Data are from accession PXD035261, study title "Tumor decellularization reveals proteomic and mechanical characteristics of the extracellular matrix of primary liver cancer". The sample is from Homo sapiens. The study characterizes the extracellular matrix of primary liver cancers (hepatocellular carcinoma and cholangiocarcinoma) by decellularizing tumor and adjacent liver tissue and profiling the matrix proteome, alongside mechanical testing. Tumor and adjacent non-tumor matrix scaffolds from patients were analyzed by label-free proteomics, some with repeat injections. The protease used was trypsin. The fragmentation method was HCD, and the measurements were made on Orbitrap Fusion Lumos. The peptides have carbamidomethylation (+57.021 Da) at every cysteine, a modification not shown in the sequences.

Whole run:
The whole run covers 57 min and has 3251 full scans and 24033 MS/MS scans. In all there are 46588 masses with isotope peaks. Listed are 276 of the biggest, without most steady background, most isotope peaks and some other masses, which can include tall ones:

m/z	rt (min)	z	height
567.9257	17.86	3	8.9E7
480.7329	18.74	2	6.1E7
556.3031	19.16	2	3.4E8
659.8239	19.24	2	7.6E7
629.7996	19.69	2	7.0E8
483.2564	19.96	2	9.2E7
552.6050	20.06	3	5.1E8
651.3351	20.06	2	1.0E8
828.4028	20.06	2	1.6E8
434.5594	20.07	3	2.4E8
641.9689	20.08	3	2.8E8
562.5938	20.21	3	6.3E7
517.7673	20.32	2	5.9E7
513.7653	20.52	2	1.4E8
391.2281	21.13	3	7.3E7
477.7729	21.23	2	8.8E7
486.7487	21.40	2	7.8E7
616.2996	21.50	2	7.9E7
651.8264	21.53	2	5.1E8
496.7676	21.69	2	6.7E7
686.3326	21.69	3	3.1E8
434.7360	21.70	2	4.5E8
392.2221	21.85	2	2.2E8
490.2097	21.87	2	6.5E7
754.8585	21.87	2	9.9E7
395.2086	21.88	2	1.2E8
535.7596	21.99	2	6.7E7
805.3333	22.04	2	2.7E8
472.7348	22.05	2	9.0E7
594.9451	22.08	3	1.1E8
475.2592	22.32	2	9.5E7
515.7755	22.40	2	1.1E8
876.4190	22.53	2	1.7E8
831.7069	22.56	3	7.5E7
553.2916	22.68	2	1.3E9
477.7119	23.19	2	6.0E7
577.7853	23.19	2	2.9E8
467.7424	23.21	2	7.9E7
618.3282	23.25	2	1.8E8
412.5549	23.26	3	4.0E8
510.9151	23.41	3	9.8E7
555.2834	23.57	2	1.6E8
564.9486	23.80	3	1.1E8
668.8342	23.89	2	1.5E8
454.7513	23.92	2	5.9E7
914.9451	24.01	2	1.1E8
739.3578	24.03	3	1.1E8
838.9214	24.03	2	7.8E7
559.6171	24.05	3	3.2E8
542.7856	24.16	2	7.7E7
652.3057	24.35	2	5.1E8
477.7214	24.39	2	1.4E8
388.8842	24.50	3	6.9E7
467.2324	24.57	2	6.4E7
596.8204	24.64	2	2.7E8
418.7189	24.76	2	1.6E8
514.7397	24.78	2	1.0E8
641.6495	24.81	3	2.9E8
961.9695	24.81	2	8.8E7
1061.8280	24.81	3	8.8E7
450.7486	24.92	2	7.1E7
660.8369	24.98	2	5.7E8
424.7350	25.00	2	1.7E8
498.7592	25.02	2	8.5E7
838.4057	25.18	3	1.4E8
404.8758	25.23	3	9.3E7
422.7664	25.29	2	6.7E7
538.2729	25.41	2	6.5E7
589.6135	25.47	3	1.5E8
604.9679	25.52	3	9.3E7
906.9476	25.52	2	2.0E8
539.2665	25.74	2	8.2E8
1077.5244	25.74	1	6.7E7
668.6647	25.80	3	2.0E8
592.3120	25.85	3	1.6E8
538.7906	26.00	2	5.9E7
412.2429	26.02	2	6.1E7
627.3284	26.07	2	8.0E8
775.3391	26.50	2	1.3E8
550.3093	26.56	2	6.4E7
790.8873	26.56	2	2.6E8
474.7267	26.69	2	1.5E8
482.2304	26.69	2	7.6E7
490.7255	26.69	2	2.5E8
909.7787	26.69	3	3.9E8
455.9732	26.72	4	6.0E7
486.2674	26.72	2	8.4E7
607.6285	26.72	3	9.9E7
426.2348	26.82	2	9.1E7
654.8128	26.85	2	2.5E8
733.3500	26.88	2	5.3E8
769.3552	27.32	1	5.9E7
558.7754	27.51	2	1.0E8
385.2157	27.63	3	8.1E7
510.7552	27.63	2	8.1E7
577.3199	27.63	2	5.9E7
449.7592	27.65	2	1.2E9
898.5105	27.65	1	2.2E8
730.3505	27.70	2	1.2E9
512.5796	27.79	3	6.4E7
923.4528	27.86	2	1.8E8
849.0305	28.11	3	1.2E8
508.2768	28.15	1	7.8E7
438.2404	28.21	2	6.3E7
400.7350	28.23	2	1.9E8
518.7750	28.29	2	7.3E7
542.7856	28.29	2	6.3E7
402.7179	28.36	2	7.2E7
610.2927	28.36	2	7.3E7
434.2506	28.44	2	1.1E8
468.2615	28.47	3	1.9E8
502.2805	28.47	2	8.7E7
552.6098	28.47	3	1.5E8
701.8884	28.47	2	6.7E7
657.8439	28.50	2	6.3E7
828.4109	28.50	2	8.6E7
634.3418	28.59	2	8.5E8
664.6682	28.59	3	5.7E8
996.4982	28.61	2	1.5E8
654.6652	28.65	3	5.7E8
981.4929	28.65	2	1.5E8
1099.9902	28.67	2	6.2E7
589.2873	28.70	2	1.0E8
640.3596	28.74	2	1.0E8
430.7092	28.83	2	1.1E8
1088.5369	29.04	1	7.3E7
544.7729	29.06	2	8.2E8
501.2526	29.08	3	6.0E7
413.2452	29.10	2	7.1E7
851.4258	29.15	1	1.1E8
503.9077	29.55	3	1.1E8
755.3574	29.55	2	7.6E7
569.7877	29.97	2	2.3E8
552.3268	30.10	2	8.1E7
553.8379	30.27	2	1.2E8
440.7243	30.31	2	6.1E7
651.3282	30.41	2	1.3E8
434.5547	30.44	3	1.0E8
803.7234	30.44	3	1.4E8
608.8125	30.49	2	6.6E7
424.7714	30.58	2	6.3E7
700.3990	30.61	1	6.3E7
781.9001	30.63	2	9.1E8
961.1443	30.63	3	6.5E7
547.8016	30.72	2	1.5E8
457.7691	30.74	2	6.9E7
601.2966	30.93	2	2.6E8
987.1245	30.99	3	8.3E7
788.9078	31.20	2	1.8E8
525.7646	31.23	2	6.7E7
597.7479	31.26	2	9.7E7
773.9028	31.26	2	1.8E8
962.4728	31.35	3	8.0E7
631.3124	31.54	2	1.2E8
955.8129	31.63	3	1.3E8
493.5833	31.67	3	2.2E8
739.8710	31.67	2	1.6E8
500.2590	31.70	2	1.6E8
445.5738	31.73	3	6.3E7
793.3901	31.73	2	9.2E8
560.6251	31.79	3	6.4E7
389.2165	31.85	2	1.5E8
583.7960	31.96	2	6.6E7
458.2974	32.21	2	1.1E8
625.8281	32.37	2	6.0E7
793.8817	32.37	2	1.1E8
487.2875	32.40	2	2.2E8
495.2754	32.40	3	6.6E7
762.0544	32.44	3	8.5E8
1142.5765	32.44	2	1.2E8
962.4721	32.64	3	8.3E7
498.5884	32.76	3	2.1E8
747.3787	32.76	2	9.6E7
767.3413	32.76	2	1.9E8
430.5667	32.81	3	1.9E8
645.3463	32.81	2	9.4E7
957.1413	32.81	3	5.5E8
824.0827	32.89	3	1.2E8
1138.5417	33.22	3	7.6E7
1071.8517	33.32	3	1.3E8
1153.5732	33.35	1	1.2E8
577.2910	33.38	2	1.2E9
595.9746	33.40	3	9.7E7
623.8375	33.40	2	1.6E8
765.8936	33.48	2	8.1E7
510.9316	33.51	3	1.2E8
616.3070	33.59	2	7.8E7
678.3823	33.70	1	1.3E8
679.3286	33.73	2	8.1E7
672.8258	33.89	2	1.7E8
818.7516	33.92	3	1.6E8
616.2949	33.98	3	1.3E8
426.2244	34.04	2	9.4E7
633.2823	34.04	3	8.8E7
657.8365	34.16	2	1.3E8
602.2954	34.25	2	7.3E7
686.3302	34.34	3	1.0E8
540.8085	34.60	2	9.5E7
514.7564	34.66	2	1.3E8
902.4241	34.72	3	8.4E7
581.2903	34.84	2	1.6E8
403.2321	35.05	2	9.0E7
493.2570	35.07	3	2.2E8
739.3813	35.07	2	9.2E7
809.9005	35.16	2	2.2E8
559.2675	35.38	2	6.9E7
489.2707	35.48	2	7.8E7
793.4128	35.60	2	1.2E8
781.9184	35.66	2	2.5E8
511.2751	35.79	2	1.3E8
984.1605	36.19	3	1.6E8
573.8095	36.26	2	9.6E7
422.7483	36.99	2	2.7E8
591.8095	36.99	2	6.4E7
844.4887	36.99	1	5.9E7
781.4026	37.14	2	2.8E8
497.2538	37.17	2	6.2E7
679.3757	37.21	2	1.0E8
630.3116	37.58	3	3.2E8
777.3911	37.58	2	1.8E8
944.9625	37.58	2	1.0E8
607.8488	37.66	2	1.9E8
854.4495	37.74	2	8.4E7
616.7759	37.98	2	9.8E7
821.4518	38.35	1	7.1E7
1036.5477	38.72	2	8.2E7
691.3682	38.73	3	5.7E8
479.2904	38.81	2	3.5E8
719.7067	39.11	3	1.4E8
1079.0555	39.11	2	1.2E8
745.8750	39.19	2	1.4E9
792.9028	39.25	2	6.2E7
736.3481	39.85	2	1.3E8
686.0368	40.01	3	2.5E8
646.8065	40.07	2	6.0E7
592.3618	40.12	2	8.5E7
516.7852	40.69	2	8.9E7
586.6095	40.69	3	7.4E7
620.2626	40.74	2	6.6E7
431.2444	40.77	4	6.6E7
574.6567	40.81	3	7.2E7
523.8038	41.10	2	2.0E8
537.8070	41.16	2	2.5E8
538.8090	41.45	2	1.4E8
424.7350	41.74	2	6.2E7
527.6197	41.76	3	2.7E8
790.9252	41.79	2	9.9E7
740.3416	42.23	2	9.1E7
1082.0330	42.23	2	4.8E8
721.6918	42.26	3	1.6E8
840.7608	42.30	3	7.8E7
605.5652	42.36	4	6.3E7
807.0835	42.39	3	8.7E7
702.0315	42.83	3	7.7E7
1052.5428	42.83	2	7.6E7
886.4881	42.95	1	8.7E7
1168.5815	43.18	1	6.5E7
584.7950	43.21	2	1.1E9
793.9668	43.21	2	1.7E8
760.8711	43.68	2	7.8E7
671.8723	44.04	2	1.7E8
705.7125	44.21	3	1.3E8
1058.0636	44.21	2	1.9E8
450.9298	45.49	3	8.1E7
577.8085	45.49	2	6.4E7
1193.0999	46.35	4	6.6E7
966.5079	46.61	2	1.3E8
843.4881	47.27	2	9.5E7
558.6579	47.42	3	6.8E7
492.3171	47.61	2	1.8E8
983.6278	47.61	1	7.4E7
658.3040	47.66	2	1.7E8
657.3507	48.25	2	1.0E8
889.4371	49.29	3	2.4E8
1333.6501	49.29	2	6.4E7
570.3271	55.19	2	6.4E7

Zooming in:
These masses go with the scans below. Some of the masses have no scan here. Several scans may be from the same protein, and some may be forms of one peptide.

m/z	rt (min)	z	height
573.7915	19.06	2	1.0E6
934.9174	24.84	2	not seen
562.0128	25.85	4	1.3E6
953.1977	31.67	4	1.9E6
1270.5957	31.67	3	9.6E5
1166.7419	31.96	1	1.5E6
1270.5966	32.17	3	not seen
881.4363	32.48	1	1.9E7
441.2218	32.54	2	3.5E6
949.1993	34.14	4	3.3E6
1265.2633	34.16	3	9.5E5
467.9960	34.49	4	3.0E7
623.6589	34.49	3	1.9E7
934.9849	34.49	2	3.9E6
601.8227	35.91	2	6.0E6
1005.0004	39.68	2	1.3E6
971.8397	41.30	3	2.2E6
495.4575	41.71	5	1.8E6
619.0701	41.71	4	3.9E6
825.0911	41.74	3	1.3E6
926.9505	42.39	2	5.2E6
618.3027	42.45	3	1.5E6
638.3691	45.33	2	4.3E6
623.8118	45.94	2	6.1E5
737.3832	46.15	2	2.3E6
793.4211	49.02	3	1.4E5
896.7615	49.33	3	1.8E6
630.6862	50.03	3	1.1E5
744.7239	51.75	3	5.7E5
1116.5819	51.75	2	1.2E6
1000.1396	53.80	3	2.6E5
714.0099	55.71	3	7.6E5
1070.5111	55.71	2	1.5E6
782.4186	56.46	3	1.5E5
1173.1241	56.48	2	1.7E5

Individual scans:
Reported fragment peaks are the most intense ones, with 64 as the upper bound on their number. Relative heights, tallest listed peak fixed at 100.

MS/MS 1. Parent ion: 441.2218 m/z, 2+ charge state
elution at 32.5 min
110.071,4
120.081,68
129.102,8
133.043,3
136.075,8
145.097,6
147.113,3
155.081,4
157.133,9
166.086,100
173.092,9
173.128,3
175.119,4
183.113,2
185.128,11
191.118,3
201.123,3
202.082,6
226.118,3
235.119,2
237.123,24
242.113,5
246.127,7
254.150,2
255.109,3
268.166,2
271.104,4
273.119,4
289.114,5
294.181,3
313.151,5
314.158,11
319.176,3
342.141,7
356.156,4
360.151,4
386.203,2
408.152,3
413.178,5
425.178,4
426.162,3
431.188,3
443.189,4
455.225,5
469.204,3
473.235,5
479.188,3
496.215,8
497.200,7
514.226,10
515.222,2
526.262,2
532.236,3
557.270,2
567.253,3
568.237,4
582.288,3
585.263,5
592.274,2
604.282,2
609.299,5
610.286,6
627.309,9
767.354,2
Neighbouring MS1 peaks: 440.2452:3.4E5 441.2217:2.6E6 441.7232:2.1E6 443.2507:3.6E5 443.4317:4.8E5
Peak labels:
166.09 → y1
237.12 → y2
610.29 → y6
185.13 → b2
386.20 → b4
473.24 → b5
592.27 → y6-H2O
254.15 → b3-H2O
455.23 → b5-H2O
526.26 → b6-H2O
627.31 → b7-H2O
157.13 → a2
145.10 → int AT-CO
155.08 → int AT-H2O
173.09 → int AT
202.08 → int SN
255.11 → int ASN-H2O
271.10 → int SNS-H2O
273.12 → int ASN
289.11 → int SNS
360.15 → int ASNS
120.08 → F immonium
Rank 1: IASNSATAF (99%)
From: Collagen alpha-3(VI) chain (COL6A3, P12111)

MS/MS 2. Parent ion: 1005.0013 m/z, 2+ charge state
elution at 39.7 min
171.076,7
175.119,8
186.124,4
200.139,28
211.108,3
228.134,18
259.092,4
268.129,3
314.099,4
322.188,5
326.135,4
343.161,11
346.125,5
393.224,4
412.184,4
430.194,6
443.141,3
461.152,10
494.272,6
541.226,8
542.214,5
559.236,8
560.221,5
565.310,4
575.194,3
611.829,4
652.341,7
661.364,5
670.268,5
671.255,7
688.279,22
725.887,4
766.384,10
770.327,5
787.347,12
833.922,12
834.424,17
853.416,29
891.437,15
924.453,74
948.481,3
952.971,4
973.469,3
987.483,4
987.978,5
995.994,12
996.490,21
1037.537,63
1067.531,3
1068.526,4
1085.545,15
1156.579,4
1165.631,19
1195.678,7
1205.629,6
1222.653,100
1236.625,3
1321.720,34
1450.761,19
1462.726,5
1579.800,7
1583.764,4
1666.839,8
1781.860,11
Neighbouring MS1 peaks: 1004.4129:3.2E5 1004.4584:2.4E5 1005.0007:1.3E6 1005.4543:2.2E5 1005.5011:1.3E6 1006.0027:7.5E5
Peak labels:
175.12 → y1
322.19 → y2
393.22 → y3
494.27 → y4
565.31 → y5
652.34 → y6
766.38 → y7
853.42 → y8
924.45 → y9
1037.54 → y10
1165.63 → y11
1222.65 → y12
611.83 → y12 2+
1321.72 → y13
661.36 → y13 2+
1450.76 → y14
725.89 → y14 2+
1579.80 → y15
1666.84 → y16
833.92 → y16 2+
1781.86 → y17
891.44 → y17 2+
228.13 → b2
343.16 → b3
430.19 → b4
559.24 → b5
688.28 → b6
787.35 → b7
1085.55 → b10
1156.58 → b11
1205.63 → y12-NH3
211.11 → b2-NH3
326.14 → b3-NH3
412.18 → b4-H2O
541.23 → b5-H2O
542.21 → b5-NH3
670.27 → b6-H2O
671.26 → b6-NH3
770.33 → b7-NH3
1067.53 → b10-H2O
1068.53 → b10-NH3
200.14 → a2
995.99 → precursor-H2O 2+
996.49 → precursor-NH3 2+
186.12 → int GK
259.09 → int EE
346.13 → int SEE
461.15 → int DSEE
834.42 → y16 2+ isotope
Rank 1: NIDSEEVGKIASNSATAFR (99%)
From: Collagen alpha-3(VI) chain (COL6A3, P12111)

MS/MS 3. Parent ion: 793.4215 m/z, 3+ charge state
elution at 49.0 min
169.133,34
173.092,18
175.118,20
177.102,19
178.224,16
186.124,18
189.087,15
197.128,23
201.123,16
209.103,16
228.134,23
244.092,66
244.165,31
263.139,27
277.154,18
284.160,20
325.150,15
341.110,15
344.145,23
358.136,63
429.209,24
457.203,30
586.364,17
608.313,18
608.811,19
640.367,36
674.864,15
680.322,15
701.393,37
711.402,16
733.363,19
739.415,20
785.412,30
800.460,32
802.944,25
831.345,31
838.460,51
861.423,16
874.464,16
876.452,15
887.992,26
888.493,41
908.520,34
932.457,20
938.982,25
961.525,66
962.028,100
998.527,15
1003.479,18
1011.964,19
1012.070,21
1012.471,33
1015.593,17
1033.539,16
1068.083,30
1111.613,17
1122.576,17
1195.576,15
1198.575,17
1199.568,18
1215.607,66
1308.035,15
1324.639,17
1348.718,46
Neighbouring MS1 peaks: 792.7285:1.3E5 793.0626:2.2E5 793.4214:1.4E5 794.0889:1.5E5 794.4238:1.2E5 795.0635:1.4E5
Peak labels:
175.12 → y1
586.36 → y5
701.39 → y6
800.46 → y7
1015.59 → y9
1348.72 → y12
674.86 → y12 2+
802.94 → y14 2+
838.46 → y15 2+
887.99 → y16 2+
961.53 → y17 2+
1068.08 → y19 2+
244.09 → b2
358.14 → b3
457.20 → b4
932.46 → b17 2+
341.11 → b3-NH3
608.81 → b11-H2O 2+
429.21 → a4
888.49 → y16 2+ isotope
962.03 → y17 2+ isotope
Rank 1: DQNVFVAQKGFESKVDAILNR (99%)
From: Collagen alpha-3(VI) chain (COL6A3, P12111)

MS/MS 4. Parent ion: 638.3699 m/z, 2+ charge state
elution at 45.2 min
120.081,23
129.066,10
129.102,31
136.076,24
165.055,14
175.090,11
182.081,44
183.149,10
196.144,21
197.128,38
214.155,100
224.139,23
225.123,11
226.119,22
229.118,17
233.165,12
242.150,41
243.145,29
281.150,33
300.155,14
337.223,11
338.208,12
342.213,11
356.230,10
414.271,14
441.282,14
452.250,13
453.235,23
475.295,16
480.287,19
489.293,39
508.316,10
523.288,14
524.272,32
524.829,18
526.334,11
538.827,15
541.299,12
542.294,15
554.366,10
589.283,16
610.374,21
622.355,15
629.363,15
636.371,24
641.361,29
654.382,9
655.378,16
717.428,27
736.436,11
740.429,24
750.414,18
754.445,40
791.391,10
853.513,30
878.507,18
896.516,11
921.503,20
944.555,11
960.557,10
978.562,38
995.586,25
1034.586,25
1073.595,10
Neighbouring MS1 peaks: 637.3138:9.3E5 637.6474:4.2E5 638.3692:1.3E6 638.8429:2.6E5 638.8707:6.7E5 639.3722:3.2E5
Peak labels:
182.08 → y1
281.15 → y2
508.32 → y4
622.36 → y5
921.50 → y8
1034.59 → y9
242.15 → b2
541.30 → b5
654.38 → b6
896.52 → b8
995.59 → b9
224.14 → b2-H2O
225.12 → b2-NH3
337.22 → b3-H2O
338.21 → b3-NH3
452.25 → b4-H2O
453.24 → b4-NH3
523.29 → b5-H2O
524.27 → b5-NH3
636.37 → b6-H2O
750.41 → b7-H2O
878.51 → b8-H2O
978.56 → b9-NH3
489.29 → b9-H2O 2+
538.83 → b10-H2O 2+
214.16 → a2
629.36 → precursor-H2O 2+
229.12 → int ID
243.15 → int NK
300.16 → int IDA
342.21 → int NKV
356.23 → int INK
441.28 → int NKVV
136.08 → Y immonium
Rank 1: QIIDAINKVVY (99%)
From: Collagen alpha-3(VI) chain (COL6A3, P12111)

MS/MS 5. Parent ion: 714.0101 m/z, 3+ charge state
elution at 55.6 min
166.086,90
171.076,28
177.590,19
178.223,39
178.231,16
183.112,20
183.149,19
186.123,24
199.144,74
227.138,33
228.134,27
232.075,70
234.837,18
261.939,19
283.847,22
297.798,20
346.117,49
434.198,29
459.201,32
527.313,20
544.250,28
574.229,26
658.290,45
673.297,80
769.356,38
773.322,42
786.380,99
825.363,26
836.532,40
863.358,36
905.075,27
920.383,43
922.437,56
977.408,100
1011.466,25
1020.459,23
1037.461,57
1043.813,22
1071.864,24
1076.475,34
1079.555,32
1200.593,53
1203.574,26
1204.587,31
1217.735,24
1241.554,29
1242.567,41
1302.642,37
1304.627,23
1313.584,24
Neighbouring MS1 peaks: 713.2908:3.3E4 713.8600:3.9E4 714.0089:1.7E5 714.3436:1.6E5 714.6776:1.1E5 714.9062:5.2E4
Peak labels:
166.09 → y1
922.44 → y8
1037.46 → y9
1241.55 → y11
232.08 → b2
346.12 → b3
459.20 → b4
574.23 → b5
673.30 → b6
786.38 → b7
769.36 → b7-NH3
1242.57 → y11 isotope
Rank 1: ACNLDVILGFDGSRDQNVF (99%)
From: Collagen alpha-3(VI) chain (COL6A3, P12111)

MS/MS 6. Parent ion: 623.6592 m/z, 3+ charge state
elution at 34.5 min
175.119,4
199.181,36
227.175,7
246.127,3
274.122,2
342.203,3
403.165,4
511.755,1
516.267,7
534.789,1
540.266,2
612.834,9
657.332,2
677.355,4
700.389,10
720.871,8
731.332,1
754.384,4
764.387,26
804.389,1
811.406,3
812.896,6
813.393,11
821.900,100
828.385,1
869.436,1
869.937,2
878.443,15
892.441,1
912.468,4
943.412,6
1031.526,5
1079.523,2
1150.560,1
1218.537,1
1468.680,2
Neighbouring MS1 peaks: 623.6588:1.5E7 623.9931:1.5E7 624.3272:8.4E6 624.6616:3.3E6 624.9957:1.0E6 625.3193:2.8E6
Peak labels:
175.12 → y1
700.39 → y6
912.47 → y8
534.79 → y9 2+
612.83 → y11 2+
677.36 → y12 2+
720.87 → y13 2+
764.39 → y14 2+
821.90 → y15 2+
878.44 → y16 2+
227.18 → b2
342.20 → b3
516.27 → b5
812.90 → y15-H2O 2+
813.39 → y15-NH3 2+
869.44 → y16-H2O 2+
869.94 → y16-NH3 2+
199.18 → a2
Rank 1: LIDSSEGVRPDGFAHIR (99%)
From: Collagen alpha-3(VI) chain (COL6A3, P12111)

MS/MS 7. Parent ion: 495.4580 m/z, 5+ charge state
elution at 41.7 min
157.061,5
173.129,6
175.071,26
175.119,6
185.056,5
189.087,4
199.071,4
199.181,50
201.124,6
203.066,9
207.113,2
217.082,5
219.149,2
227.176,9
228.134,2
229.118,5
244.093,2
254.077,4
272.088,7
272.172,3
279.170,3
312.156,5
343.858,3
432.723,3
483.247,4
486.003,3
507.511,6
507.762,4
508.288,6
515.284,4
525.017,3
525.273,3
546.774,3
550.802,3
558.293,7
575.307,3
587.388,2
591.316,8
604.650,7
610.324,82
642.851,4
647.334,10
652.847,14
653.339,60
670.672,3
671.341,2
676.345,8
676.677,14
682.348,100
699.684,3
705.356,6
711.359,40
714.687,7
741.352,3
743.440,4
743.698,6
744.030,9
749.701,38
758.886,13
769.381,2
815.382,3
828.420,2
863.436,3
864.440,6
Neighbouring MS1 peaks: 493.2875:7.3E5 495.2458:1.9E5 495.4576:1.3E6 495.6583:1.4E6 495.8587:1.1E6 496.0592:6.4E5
Peak labels:
175.12 → y1
508.29 → y4
515.28 → y8 2+
343.86 → y8 3+
550.80 → y9 2+
652.85 → y11 2+
758.89 → y13 2+
558.29 → y14 3+
591.32 → y15 3+
610.32 → y16 3+
653.34 → y17 3+
682.35 → y18 3+
711.36 → y19 3+
749.70 → y20 3+
227.18 → b2
828.42 → y14-NH3 2+
199.18 → a2
157.06 → int SS-H2O
175.07 → int SS
185.06 → int DS-H2O
189.09 → int SE-CO
199.07 → int SE-H2O
201.12 → int ID-CO
203.07 → int DS
217.08 → int SE
229.12 → int ID
Rank 1: LIDSSEGVRPDGFAHIRDFVSR (99%)
From: Collagen alpha-3(VI) chain (COL6A3, P12111)

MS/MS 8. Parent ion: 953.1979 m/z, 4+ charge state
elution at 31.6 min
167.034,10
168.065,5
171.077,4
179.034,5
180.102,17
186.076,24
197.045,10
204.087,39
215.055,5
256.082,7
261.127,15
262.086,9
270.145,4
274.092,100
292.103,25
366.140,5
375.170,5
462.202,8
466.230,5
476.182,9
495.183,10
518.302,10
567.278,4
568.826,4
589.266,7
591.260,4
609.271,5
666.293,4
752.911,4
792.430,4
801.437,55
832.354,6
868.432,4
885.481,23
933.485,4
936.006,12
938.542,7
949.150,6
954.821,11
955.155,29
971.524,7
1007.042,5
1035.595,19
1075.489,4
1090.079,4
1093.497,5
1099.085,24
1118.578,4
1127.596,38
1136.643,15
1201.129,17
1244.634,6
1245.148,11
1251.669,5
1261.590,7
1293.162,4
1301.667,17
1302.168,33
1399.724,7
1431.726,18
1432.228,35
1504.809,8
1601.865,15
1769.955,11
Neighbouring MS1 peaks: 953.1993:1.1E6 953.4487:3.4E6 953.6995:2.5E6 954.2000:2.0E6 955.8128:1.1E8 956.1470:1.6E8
Peak labels:
938.54 → y8
1035.60 → y9
518.30 → y9 2+
1136.64 → y10
568.83 → y10 2+
1251.67 → y11
1504.81 → y14
752.91 → y14 2+
1601.87 → y15
801.44 → y15 2+
1769.96 → y17
885.48 → y17 2+
936.01 → y18 2+
971.52 → y19 2+
1007.04 → y20 2+
1099.09 → y22 2+
1127.60 → y23 2+
1201.13 → y24 2+
1301.67 → y26 2+
261.13 → b2
375.17 → b3
462.20 → b4
609.27 → b5
666.29 → b6
1093.50 → b11
1261.59 → b13
792.43 → y15-H2O 2+
1090.08 → y22-H2O 2+
1293.16 → y26-NH3 2+
591.26 → b5-H2O
1075.49 → b11-H2O
168.07 → oxonium HexNAc-2H2O
186.08 → oxonium HexNAc-H2O
204.09 → oxonium HexNAc
274.09 → oxonium NeuAc-H2O
292.10 → oxonium NeuAc
366.14 → oxonium HexHexNAc
954.82 → Y0 3+
1431.73 → Y0 2+
262.09 → int M[Oxidation]N
270.15 → int ATP
466.23 → int PPGVD
567.28 → int PPGVDT
955.16 → Y0 3+ isotope
1302.17 → y26 2+ isotope
1432.23 → Y0 2+ isotope
Rank 1: IM[Oxidation]NSFGPSAATPAPPGVDTPPPSRPEKK and O-linked sugar of composition HexNAc1Hex1NeuAc2 (+947.323 Da), position not fixed by the fragments (90%)
From: Collagen alpha-3(VI) chain (COL6A3, P12111)

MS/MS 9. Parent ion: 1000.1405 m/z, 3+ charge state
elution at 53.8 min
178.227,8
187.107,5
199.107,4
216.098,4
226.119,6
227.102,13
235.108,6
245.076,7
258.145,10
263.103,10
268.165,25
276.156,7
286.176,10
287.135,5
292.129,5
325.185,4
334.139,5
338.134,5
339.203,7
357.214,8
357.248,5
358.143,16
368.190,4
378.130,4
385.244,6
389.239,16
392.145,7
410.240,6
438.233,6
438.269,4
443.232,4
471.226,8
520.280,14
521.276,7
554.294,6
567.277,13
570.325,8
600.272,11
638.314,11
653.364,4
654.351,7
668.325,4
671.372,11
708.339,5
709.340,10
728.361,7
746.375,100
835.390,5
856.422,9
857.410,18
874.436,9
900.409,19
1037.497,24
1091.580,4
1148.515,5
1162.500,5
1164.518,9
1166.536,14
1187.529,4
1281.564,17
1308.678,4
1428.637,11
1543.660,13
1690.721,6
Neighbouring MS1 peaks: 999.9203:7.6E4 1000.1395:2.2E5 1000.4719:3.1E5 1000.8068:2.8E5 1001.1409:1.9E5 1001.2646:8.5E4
Peak labels:
276.16 → y2
389.24 → y3
520.28 → y4
746.38 → y6
874.44 → y7
1037.50 → y8
1166.54 → y9
1281.56 → y10
1428.64 → y11
1543.66 → y12
1690.72 → y13
1164.52 → y20 2+
187.11 → b2
286.18 → b3
385.24 → b4
570.33 → b6
671.37 → b7
1308.68 → b14
258.15 → y2-H2O
728.36 → y6-H2O
856.42 → y7-H2O
857.41 → y7-NH3
268.17 → b3-H2O
438.27 → b5-H2O
653.36 → b7-H2O
654.35 → b7-NH3
1091.58 → b12-NH3
357.25 → a4
199.11 → int TP
216.10 → int NT
226.12 → int QP
227.10 → int PE
235.11 → int FD-CO
245.08 → int DE
263.10 → int FD
287.14 → int ANT
292.13 → int YQ
334.14 → int AFD
357.21 → int SVVA
358.14 → int PEM
378.13 → int DFD
392.15 → int FDE
438.23 → int PSGPV
471.23 → int PEML
567.28 → int PSGPVE
600.27 → int PEMLE
Rank 1: VSVVANTPSGPVEAFDFDEYQPEMLEK (99%)
From: Collagen alpha-3(VI) chain (COL6A3, P12111)

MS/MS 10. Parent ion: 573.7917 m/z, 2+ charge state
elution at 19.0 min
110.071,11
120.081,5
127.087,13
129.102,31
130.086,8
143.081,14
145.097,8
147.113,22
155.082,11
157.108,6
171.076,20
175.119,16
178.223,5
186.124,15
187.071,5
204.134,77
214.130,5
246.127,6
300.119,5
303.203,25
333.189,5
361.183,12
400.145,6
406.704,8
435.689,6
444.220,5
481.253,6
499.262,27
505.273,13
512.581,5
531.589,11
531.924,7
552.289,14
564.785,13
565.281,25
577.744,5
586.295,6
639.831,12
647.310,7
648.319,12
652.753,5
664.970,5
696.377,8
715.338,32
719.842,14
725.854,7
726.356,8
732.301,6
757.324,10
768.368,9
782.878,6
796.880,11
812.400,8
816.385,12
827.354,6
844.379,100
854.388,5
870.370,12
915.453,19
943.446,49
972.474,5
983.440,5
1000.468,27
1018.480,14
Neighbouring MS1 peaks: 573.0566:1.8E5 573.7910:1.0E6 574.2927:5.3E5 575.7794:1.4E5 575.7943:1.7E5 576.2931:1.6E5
Peak labels:
147.11 → y1
204.13 → y2
303.20 → y3
648.32 → y6
499.26 → b4
586.30 → b5
715.34 → b6
844.38 → b7
943.45 → b8
1000.47 → b9
129.10 → y1-H2O
130.09 → y1-NH3
186.12 → y2-H2O
481.25 → b4-H2O
827.35 → b7-NH3
983.44 → b9-NH3
816.39 → a7
915.45 → a8
972.47 → a9
564.79 → precursor-H2O 2+
565.28 → precursor-NH3 2+
Rank 1: RNIDSEEVGK (99%)
From: Collagen alpha-3(VI) chain (COL6A3, P12111)

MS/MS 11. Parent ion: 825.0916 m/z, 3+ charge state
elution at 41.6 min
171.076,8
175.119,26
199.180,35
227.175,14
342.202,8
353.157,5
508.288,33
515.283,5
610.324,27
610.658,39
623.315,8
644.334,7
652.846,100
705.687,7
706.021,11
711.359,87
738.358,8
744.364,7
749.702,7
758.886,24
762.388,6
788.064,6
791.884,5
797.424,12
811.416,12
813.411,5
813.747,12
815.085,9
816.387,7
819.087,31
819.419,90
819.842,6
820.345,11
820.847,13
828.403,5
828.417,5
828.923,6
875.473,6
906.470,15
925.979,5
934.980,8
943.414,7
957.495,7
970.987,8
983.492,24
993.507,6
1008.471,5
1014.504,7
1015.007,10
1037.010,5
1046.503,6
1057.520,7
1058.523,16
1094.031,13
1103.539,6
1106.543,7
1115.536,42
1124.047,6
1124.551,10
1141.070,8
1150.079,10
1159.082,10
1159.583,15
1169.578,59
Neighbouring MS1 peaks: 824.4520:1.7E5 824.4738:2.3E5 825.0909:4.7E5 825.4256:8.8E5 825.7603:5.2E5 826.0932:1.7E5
The same neutral mass as scan 7, at another charge and at about the same time. The peaks in common include scan 7's b2, y1, y4, y8 2+, y11 2+, y13 2+, y19 3+ and y20 3+.
Peak labels:
175.12 → y1
508.29 → y4
623.32 → y5
515.28 → y8 2+
652.85 → y11 2+
758.89 → y13 2+
711.36 → y19 3+
1124.05 → y20 2+
749.70 → y20 3+
227.18 → b2
342.20 → b3
957.50 → b9
1169.58 → b11
925.98 → b17 2+
983.49 → b18 2+
1150.08 → b21 2+
762.39 → y6-NH3
875.47 → y7-NH3
644.33 → y11-NH3 2+
828.42 → y14-NH3 2+
906.47 → y16-NH3 2+
970.99 → y17-NH3 2+
1014.50 → y18-NH3 2+
1057.52 → y19-H2O 2+
1115.54 → y20-NH3 2+
1141.07 → b21-H2O 2+
199.18 → a2
819.09 → precursor-H2O 3+
819.42 → precursor-NH3 3+
828.92 → y14-NH3 2+ isotope
1015.01 → y18-NH3 2+ isotope
1124.55 → y20 2+ isotope
Rank 1: LIDSSEGVRPDGFAHIRDFVSR (90%)
From: Collagen alpha-3(VI) chain (COL6A3, P12111)

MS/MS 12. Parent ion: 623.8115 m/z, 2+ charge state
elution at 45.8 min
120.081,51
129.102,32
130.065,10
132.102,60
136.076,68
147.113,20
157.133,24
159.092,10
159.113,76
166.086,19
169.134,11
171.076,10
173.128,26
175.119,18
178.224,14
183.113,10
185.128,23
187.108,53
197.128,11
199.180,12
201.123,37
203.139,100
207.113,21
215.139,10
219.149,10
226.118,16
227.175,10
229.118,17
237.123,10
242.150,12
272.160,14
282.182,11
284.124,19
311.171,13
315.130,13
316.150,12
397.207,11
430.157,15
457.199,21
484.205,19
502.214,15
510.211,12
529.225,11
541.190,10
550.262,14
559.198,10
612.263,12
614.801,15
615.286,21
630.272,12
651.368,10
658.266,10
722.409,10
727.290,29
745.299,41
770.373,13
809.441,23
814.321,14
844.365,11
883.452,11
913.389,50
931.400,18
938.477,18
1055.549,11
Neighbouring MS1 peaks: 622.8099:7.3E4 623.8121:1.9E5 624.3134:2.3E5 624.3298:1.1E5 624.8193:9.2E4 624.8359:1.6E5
Peak labels:
132.10 → y1
203.14 → y2
187.11 → b2
316.15 → b3
502.21 → b5
630.27 → b6
745.30 → b7
844.37 → b8
931.40 → b9
185.13 → y2-H2O
484.21 → b5-H2O
612.26 → b6-H2O
727.29 → b7-H2O
913.39 → b9-H2O
159.11 → a2
614.80 → precursor-H2O 2+
272.16 → int SLA
315.13 → int DAQ
430.16 → int DAQD
Rank 1: SVEDAQDVSLAL (99%)
From: Collagen alpha-3(VI) chain (COL6A3, P12111)

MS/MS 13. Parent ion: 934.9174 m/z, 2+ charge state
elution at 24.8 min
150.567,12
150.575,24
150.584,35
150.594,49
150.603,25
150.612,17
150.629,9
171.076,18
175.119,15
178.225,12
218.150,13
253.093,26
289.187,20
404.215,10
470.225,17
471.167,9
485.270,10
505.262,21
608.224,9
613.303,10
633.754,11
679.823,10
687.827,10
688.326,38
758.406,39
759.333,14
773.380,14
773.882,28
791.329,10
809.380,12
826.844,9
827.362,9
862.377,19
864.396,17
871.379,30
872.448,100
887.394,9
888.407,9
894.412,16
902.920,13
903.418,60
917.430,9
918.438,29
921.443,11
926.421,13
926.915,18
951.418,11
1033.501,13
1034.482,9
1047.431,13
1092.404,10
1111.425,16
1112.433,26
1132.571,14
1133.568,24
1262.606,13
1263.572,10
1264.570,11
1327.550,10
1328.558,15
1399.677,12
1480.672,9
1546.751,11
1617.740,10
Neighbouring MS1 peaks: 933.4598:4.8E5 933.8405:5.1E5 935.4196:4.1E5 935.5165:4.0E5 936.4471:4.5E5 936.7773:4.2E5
Peak labels:
218.15 → y2
289.19 → y3
404.22 → y4
505.26 → y5
758.41 → y8
918.44 → y9
1132.57 → y11
253.09 → b2
471.17 → b4
608.22 → b5
1111.43 → b9
1047.43 → b9-CH4SO
902.92 → precursor-CH4SO 2+
Rank 1: HDAM[Oxidation]HETLCPGVTDAAK (99%)
From: Collagen alpha-3(VI) chain (COL6A3, P12111)

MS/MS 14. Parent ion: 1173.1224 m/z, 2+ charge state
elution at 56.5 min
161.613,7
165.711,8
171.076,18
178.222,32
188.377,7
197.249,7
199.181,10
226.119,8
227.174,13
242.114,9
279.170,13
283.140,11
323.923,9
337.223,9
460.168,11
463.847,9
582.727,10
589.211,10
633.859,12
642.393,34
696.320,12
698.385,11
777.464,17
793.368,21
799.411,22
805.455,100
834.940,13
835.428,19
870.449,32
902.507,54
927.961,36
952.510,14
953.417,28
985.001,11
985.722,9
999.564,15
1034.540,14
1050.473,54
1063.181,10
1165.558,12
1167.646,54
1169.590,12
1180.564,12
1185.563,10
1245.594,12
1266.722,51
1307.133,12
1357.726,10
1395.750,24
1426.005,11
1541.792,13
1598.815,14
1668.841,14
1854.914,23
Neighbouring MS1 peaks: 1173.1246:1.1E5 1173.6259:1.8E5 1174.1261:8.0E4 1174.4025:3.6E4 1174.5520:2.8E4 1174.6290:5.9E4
Peak labels:
279.17 → y2
227.17 → b2
642.39 → b6
805.46 → b7
902.51 → b8
999.56 → b9
1167.65 → b11
1266.72 → b12
633.86 → b12 2+
1395.75 → b13
698.39 → b13 2+
799.41 → b15 2+
1668.84 → b16
834.94 → b16 2+
870.45 → b17 2+
1854.91 → b18
927.96 → b18 2+
199.18 → a2
777.46 → a7
Rank 1: LLASTRYPPPAVESDAADIVFL (99%)
From: Collagen alpha-3(VI) chain (COL6A3, P12111)

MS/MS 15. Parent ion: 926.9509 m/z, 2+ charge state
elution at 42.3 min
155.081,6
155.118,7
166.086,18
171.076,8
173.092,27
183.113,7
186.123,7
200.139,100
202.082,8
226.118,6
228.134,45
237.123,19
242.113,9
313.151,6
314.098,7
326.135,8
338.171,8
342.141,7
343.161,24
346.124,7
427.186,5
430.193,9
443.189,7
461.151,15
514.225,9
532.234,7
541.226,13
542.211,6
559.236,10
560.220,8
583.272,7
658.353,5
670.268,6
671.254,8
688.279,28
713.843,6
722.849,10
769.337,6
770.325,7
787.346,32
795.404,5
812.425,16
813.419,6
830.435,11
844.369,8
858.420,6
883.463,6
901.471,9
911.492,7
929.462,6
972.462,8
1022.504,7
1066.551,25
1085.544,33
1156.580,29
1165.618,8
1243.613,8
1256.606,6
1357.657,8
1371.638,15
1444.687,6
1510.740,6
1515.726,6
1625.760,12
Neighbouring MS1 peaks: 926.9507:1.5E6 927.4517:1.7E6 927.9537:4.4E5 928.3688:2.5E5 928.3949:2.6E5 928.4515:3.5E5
Relative to scan 2, the neutral mass is about 156.10 Da lighter. The peaks in common include that scan's b2, b3, b4, b5, b6, b7, b10 and b11. Shifted by that mass: scan 2's y2 to 166.09 (y1 here), y3 to 237.12 (y2 here), y4 to 338.17 (y3 here), y12 to 1066.55 (y11 here), y13 to 1165.62 (y12 here).
Peak labels:
166.09 → y1
237.12 → y2
338.17 → y3
1066.55 → y11
1165.62 → y12
1510.74 → y15
1625.76 → y16
228.13 → b2
343.16 → b3
430.19 → b4
559.24 → b5
688.28 → b6
787.35 → b7
844.37 → b8
972.46 → b9
1085.54 → b10
1156.58 → b11
1243.61 → b12
1357.66 → b13
1444.69 → b14
722.85 → b14 2+
1515.73 → b15
326.14 → b3-NH3
541.23 → b5-H2O
542.21 → b5-NH3
670.27 → b6-H2O
671.25 → b6-NH3
769.34 → b7-H2O
770.33 → b7-NH3
713.84 → b14-H2O 2+
200.14 → a2
155.08 → int AT-H2O
173.09 → int AT
186.12 → int GK
202.08 → int SN
346.12 → int SEE
461.15 → int DSEE
Rank 1: NIDSEEVGKIASNSATAF (99%)
From: Collagen alpha-3(VI) chain (COL6A3, P12111)

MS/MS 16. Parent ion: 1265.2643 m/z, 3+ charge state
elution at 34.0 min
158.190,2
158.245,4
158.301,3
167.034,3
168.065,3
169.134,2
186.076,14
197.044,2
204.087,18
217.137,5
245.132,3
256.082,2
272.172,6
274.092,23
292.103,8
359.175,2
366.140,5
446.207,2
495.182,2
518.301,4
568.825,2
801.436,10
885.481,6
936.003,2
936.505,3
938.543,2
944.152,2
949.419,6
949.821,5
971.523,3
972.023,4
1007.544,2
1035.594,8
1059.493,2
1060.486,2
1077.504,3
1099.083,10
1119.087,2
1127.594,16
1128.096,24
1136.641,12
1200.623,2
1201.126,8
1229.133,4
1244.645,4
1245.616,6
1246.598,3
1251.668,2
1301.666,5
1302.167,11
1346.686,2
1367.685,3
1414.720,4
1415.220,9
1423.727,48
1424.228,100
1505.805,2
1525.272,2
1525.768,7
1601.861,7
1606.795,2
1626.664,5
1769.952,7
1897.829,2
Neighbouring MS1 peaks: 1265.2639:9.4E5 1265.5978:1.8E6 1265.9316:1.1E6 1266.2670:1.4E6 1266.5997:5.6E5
Peak labels:
938.54 → y8
1035.59 → y9
518.30 → y9 2+
1136.64 → y10
568.83 → y10 2+
1251.67 → y11
1601.86 → y15
801.44 → y15 2+
1769.95 → y17
885.48 → y17 2+
936.00 → y18 2+
971.52 → y19 2+
1099.08 → y22 2+
1127.59 → y23 2+
1201.13 → y24 2+
1244.65 → y25 2+
1301.67 → y26 2+
245.13 → b2
359.18 → b3
446.21 → b4
1077.50 → b11
1119.09 → y23-NH3 2+
1059.49 → b11-H2O
1060.49 → b11-NH3
217.14 → a2
168.07 → oxonium HexNAc-2H2O
186.08 → oxonium HexNAc-H2O
204.09 → oxonium HexNAc
274.09 → oxonium NeuAc-H2O
292.10 → oxonium NeuAc
366.14 → oxonium HexHexNAc
1423.73 → Y0 2+
1525.27 → Y1 2+
936.51 → y18 2+ isotope
972.02 → y19 2+ isotope
1128.10 → y23 2+ isotope
1302.17 → y26 2+ isotope
1424.23 → Y0 2+ isotope
Rank 1: IMNSFGPSAATPAPPGVDTPPPSRPEKK with O-linked sugar of composition HexNAc1Hex1NeuAc2 (+947.323 Da) (unlocalised) (90%)
From: Collagen alpha-3(VI) chain (COL6A3, P12111)

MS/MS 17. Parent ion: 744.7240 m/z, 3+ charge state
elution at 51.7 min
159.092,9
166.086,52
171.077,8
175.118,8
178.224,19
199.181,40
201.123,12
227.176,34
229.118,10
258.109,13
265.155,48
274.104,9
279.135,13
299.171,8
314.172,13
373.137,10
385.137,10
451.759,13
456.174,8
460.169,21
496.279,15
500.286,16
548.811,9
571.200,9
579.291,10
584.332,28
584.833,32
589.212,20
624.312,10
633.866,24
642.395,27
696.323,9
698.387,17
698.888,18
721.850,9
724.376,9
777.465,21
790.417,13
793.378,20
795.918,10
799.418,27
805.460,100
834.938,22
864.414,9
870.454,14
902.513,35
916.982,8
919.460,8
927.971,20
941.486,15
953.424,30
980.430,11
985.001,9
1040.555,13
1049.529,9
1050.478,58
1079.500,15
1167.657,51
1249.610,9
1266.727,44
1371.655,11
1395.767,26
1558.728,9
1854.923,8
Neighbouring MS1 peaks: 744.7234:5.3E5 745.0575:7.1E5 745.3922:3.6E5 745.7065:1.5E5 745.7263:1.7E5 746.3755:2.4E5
Compared with scan 14, the neutral mass is about 113.08 Da lighter. Recurring here: scan 14's b12 2+, b13, b13 2+, b15 2+, b16 2+, b17 2+, b18 and b18 2+. Moved by the same mass: that scan's y2 to 166.09 (y1 here).
Peak labels:
166.09 → y1
265.16 → y2
227.18 → b2
642.40 → b6
805.46 → b7
902.51 → b8
451.76 → b8 2+
500.29 → b9 2+
548.81 → b10 2+
1167.66 → b11
584.33 → b11 2+
1266.73 → b12
633.87 → b12 2+
1395.77 → b13
698.39 → b13 2+
799.42 → b15 2+
834.94 → b16 2+
870.45 → b17 2+
1854.92 → b18
927.97 → b18 2+
790.42 → b15-H2O 2+
919.46 → b18-NH3 2+
199.18 → a2
777.47 → a7
201.12 → int VE-CO
229.12 → int VE
258.11 → int DAA
274.10 → int SDA
373.14 → int DAAD
584.83 → b11 2+ isotope
698.89 → b13 2+ isotope
Rank 1: LLASTRYPPPAVESDAADIVF (99%)
From: Collagen alpha-3(VI) chain (COL6A3, P12111)

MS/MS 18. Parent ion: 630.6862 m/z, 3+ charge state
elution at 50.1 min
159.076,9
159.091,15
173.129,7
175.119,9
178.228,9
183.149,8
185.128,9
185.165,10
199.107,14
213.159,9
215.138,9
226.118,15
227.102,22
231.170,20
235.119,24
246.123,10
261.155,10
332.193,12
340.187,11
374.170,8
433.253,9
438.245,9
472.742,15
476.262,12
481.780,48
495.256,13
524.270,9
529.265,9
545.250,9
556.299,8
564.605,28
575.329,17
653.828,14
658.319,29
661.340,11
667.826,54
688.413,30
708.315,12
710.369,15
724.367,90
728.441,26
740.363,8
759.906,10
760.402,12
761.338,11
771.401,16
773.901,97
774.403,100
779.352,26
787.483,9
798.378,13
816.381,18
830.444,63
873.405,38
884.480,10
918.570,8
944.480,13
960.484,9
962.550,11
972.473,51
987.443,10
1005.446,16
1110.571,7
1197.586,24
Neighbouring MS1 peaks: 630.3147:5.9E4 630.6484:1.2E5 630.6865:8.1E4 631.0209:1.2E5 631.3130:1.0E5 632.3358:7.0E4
Peak labels:
231.17 → y2
918.57 → y8
159.08 → b2
816.38 → b8
873.41 → b9
972.47 → b10
1197.59 → b12
667.83 → b13 2+
724.37 → b14 2+
773.90 → b15 2+
830.44 → b16 2+
213.16 → y2-H2O
798.38 → b8-H2O
944.48 → a10
476.26 → int PQHL
575.33 → int PQHLV
688.41 → int PQHLVL
774.40 → b15 2+ isotope
Rank 1: SAGSRIEDGVPQHLVLVL (99%)
From: Collagen alpha-3(VI) chain (COL6A3, P12111)

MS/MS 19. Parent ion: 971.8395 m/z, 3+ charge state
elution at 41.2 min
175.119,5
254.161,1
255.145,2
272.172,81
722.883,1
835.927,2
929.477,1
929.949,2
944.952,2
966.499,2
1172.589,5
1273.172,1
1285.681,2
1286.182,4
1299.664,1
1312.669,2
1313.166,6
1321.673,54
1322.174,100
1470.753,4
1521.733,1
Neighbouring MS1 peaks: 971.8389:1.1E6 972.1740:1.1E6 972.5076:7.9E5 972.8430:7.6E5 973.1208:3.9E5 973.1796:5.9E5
Peak labels:
175.12 → y1
272.17 → y2
1470.75 → b15
1321.67 → b25 2+
254.16 → y2-H2O
255.15 → y2-NH3
1312.67 → b25-H2O 2+
1313.17 → b25-NH3 2+
1322.17 → b25 2+ isotope
Rank 1: SSGIVSLGVGDRNIDRTELQTITNDPR (60%)
From: Collagen alpha-3(VI) chain (COL6A3, P12111), if the peptide is right

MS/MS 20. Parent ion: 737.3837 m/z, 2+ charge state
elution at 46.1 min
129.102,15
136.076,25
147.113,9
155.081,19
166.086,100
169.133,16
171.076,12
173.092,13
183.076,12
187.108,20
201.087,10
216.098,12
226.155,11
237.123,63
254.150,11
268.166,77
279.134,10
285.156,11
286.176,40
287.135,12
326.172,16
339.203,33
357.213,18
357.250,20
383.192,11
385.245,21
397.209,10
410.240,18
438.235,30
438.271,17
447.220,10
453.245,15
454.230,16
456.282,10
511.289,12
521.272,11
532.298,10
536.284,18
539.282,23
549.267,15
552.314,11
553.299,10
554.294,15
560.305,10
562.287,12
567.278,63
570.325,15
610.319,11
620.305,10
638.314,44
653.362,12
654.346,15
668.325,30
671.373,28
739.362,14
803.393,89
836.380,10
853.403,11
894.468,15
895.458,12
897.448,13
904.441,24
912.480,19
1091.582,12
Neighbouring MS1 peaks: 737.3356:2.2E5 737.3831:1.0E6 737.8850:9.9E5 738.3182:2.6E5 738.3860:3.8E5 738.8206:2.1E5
Compared with scan 9, the neutral mass is about 1524.65 Da lighter. The peaks in common include that scan's b2, b3, b4, b6 and b7.
Peak labels:
166.09 → y1
237.12 → y2
562.29 → y5
803.39 → y8
904.44 → y9
187.11 → b2
286.18 → b3
385.25 → b4
456.28 → b5
570.33 → b6
671.37 → b7
912.48 → b10
447.22 → y4-H2O
268.17 → b3-H2O
438.27 → b5-H2O
552.31 → b6-H2O
553.30 → b6-NH3
653.36 → b7-H2O
654.35 → b7-NH3
894.47 → b10-H2O
895.46 → b10-NH3
1091.58 → b12-NH3
357.25 → a4
155.08 → int GP
173.09 → int EA-CO
183.08 → int EA-H2O
201.09 → int EA
216.10 → int NT
254.15 → int GPV
285.16 → int VAN
287.14 → int ANT
326.17 → int PVE
357.21 → int SVVA
383.19 → int GPVE
397.21 → int PVEA
438.24 → int PSGPV
567.28 → int PSGPVE
Rank 1: VSVVANTPSGPVEAF (99%)
From: Collagen alpha-3(VI) chain (COL6A3, P12111)

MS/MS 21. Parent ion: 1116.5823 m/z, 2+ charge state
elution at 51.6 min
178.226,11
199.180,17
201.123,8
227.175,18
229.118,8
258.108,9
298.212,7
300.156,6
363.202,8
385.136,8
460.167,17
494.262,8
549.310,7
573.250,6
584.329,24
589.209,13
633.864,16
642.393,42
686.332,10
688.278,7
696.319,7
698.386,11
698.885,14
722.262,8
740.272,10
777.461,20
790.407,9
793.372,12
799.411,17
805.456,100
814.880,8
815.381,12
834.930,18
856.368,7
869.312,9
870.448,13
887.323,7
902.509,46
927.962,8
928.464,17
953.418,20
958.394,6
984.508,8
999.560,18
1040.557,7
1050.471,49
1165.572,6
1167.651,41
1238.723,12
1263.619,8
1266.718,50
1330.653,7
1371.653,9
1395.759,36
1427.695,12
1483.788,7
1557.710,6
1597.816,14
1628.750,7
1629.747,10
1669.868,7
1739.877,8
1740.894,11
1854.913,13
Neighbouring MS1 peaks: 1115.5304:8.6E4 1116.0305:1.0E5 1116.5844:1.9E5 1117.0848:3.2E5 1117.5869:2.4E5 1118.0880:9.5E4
The same neutral mass as scan 17, at another charge and at about the same time. The peaks in common include that scan's b12 2+, b13, b13 2+, b15 2+, b16 2+, b17 2+, b18 and b18 2+.
Peak labels:
1330.65 → y13
1427.70 → y14
227.18 → b2
298.21 → b3
642.39 → b6
805.46 → b7
902.51 → b8
999.56 → b9
1167.65 → b11
584.33 → b11 2+
1266.72 → b12
633.86 → b12 2+
1395.76 → b13
698.39 → b13 2+
1597.82 → b15
799.41 → b15 2+
834.93 → b16 2+
1739.88 → b17
870.45 → b17 2+
1854.91 → b18
927.96 → b18 2+
984.51 → b19 2+
790.41 → b15-H2O 2+
199.18 → a2
777.46 → a7
1238.72 → a12
201.12 → int VE-CO
229.12 → int VE
258.11 → int DAA
300.16 → int AVE
363.20 → int PPPA
494.26 → int PPAVE
698.89 → b13 2+ isotope
1740.89 → b17 isotope
Rank 1: LLASTRYPPPAVESDAADIVF (99%)
From: Collagen alpha-3(VI) chain (COL6A3, P12111)

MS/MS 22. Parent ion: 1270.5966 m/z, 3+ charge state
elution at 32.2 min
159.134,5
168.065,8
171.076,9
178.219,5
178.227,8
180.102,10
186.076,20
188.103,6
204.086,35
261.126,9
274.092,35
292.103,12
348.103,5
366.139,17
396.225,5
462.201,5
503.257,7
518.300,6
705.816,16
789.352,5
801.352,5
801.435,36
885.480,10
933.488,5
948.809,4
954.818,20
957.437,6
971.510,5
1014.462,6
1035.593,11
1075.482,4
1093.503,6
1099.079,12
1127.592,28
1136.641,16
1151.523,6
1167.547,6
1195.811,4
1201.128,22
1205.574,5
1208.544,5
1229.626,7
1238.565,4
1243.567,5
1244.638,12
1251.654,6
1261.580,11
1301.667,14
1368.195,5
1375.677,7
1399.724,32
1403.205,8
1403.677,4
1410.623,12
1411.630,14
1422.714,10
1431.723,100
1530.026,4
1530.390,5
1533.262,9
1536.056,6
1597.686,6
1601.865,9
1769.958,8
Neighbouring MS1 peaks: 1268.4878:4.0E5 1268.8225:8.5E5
Peak labels:
1035.59 → y9
518.30 → y9 2+
1136.64 → y10
1601.87 → y15
801.44 → y15 2+
1769.96 → y17
885.48 → y17 2+
1099.08 → y22 2+
1127.59 → y23 2+
1201.13 → y24 2+
1244.64 → y25 2+
1301.67 → y26 2+
261.13 → b2
462.20 → b4
1093.50 → b11
1261.58 → b13
1075.48 → b11-H2O
1243.57 → b13-H2O
168.07 → oxonium HexNAc-2H2O
186.08 → oxonium HexNAc-H2O
204.09 → oxonium HexNAc
274.09 → oxonium NeuAc-H2O
292.10 → oxonium NeuAc
366.14 → oxonium HexHexNAc
954.82 → Y0 3+
1431.72 → Y0 2+
1533.26 → Y1 2+
Rank 1: IM[Oxidation]NSFGPSAATPAPPGVDTPPPSRPEKK with O-linked sugar of composition HexNAc1Hex1NeuAc2 (+947.323 Da); the site is not settled (90%)
From: Collagen alpha-3(VI) chain (COL6A3, P12111)

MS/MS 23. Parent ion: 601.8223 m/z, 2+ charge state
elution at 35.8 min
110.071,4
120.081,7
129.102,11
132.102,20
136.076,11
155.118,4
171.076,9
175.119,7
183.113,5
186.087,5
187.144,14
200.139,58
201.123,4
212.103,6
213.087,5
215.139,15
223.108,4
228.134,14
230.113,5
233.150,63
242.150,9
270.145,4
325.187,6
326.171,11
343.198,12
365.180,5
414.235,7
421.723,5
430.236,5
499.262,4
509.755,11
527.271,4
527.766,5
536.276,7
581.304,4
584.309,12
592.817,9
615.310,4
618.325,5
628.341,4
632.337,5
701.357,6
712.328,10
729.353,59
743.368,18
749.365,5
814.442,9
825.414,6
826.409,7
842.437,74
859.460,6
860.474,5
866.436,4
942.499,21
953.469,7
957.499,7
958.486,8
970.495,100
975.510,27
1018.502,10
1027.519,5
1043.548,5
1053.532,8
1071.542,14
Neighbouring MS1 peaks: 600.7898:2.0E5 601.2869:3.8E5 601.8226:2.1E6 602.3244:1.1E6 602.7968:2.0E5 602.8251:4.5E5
Peak labels:
132.10 → y1
233.15 → y2
975.51 → y8
228.13 → b2
499.26 → b4
729.35 → b6
365.18 → b6 2+
842.44 → b7
421.72 → b7 2+
970.50 → b8
1071.54 → b9
536.28 → b9 2+
215.14 → y2-H2O
343.20 → y3-H2O
957.50 → y8-H2O
958.49 → y8-NH3
712.33 → b6-NH3
825.41 → b7-NH3
953.47 → b8-NH3
1053.53 → b9-H2O
527.27 → b9-H2O 2+
527.77 → b9-NH3 2+
200.14 → a2
701.36 → a6
814.44 → a7
942.50 → a8
1043.55 → a9
592.82 → precursor-H2O 2+
212.10 → int QT-H2O
230.11 → int QT
242.15 → int LQ
Rank 1: NIDRTELQTI (99%)
From: Collagen alpha-3(VI) chain (COL6A3, P12111)

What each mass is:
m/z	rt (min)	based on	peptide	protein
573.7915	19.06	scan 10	RNIDSEEVGK	COL6A3
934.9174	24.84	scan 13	HDAM[Oxidation]HETLCPGVTDAAK	COL6A3
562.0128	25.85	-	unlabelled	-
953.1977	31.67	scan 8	IM[Oxidation]NSFGPSAATPAPPGVDTPPPSRPEKK + O-linked sugar of composition HexNAc1Hex1NeuAc2 (+947.323 Da) (site open)	COL6A3
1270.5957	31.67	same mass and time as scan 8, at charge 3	IM[Oxidation]NSFGPSAATPAPPGVDTPPPSRPEKK, carrying O-linked sugar of composition HexNAc1Hex1NeuAc2 (+947.323 Da) at an undetermined site	COL6A3
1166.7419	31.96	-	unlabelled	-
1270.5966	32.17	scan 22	IM[Oxidation]NSFGPSAATPAPPGVDTPPPSRPEKK plus O-linked sugar of composition HexNAc1Hex1NeuAc2 (+947.323 Da), site not determined	COL6A3
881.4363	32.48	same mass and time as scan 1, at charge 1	IASNSATAF	COL6A3
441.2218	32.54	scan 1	IASNSATAF	COL6A3
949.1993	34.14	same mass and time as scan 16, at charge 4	IMNSFGPSAATPAPPGVDTPPPSRPEKK with O-linked sugar of composition HexNAc1Hex1NeuAc2 (+947.323 Da) (unlocalised)	COL6A3
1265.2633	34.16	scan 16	IMNSFGPSAATPAPPGVDTPPPSRPEKK + O-linked sugar of composition HexNAc1Hex1NeuAc2 (+947.323 Da) (site open)	COL6A3
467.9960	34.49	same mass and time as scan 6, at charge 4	LIDSSEGVRPDGFAHIR	COL6A3
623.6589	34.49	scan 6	LIDSSEGVRPDGFAHIR	COL6A3
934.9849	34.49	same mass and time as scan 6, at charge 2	LIDSSEGVRPDGFAHIR	COL6A3
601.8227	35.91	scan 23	NIDRTELQTI	COL6A3
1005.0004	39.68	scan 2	NIDSEEVGKIASNSATAFR	COL6A3
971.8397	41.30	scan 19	SSGIVSLGVGDRNIDRTELQTITNDPR (uncertain)	COL6A3, if the peptide is right
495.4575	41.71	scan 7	LIDSSEGVRPDGFAHIRDFVSR	COL6A3
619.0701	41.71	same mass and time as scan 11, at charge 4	LIDSSEGVRPDGFAHIRDFVSR	COL6A3
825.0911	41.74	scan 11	LIDSSEGVRPDGFAHIRDFVSR	COL6A3
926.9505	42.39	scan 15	NIDSEEVGKIASNSATAF	COL6A3
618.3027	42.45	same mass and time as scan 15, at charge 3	NIDSEEVGKIASNSATAF	COL6A3
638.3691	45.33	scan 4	QIIDAINKVVY	COL6A3
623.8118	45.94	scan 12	SVEDAQDVSLAL	COL6A3
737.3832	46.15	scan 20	VSVVANTPSGPVEAF	COL6A3
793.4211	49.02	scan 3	DQNVFVAQKGFESKVDAILNR	COL6A3
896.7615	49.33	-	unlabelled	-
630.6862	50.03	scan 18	SAGSRIEDGVPQHLVLVL	COL6A3
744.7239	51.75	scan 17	LLASTRYPPPAVESDAADIVF	COL6A3
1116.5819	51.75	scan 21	LLASTRYPPPAVESDAADIVF	COL6A3
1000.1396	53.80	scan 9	VSVVANTPSGPVEAFDFDEYQPEMLEK	COL6A3
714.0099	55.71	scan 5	ACNLDVILGFDGSRDQNVF	COL6A3
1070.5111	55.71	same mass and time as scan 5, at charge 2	ACNLDVILGFDGSRDQNVF	COL6A3
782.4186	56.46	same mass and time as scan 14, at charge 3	LLASTRYPPPAVESDAADIVFL	COL6A3
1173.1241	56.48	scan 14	LLASTRYPPPAVESDAADIVFL	COL6A3

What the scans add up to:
- Scans 1, 2, 3, 4, 5, 6, 7, 8, 9, 10, 11, 12, 13, 14, 15, 16, 17, 18, 20, 21, 22 and 23: 18 peptides of Collagen alpha-3(VI) chain (COL6A3, P12111). These scans cover residues 1419-1461, 1531-1548, 1577-1586, 1609-1636, 1701-1711, 1755-1766, 1779-1798, 1817-1868 and 1887-1913 of its 3177 residues. Scan 19 may belong here too.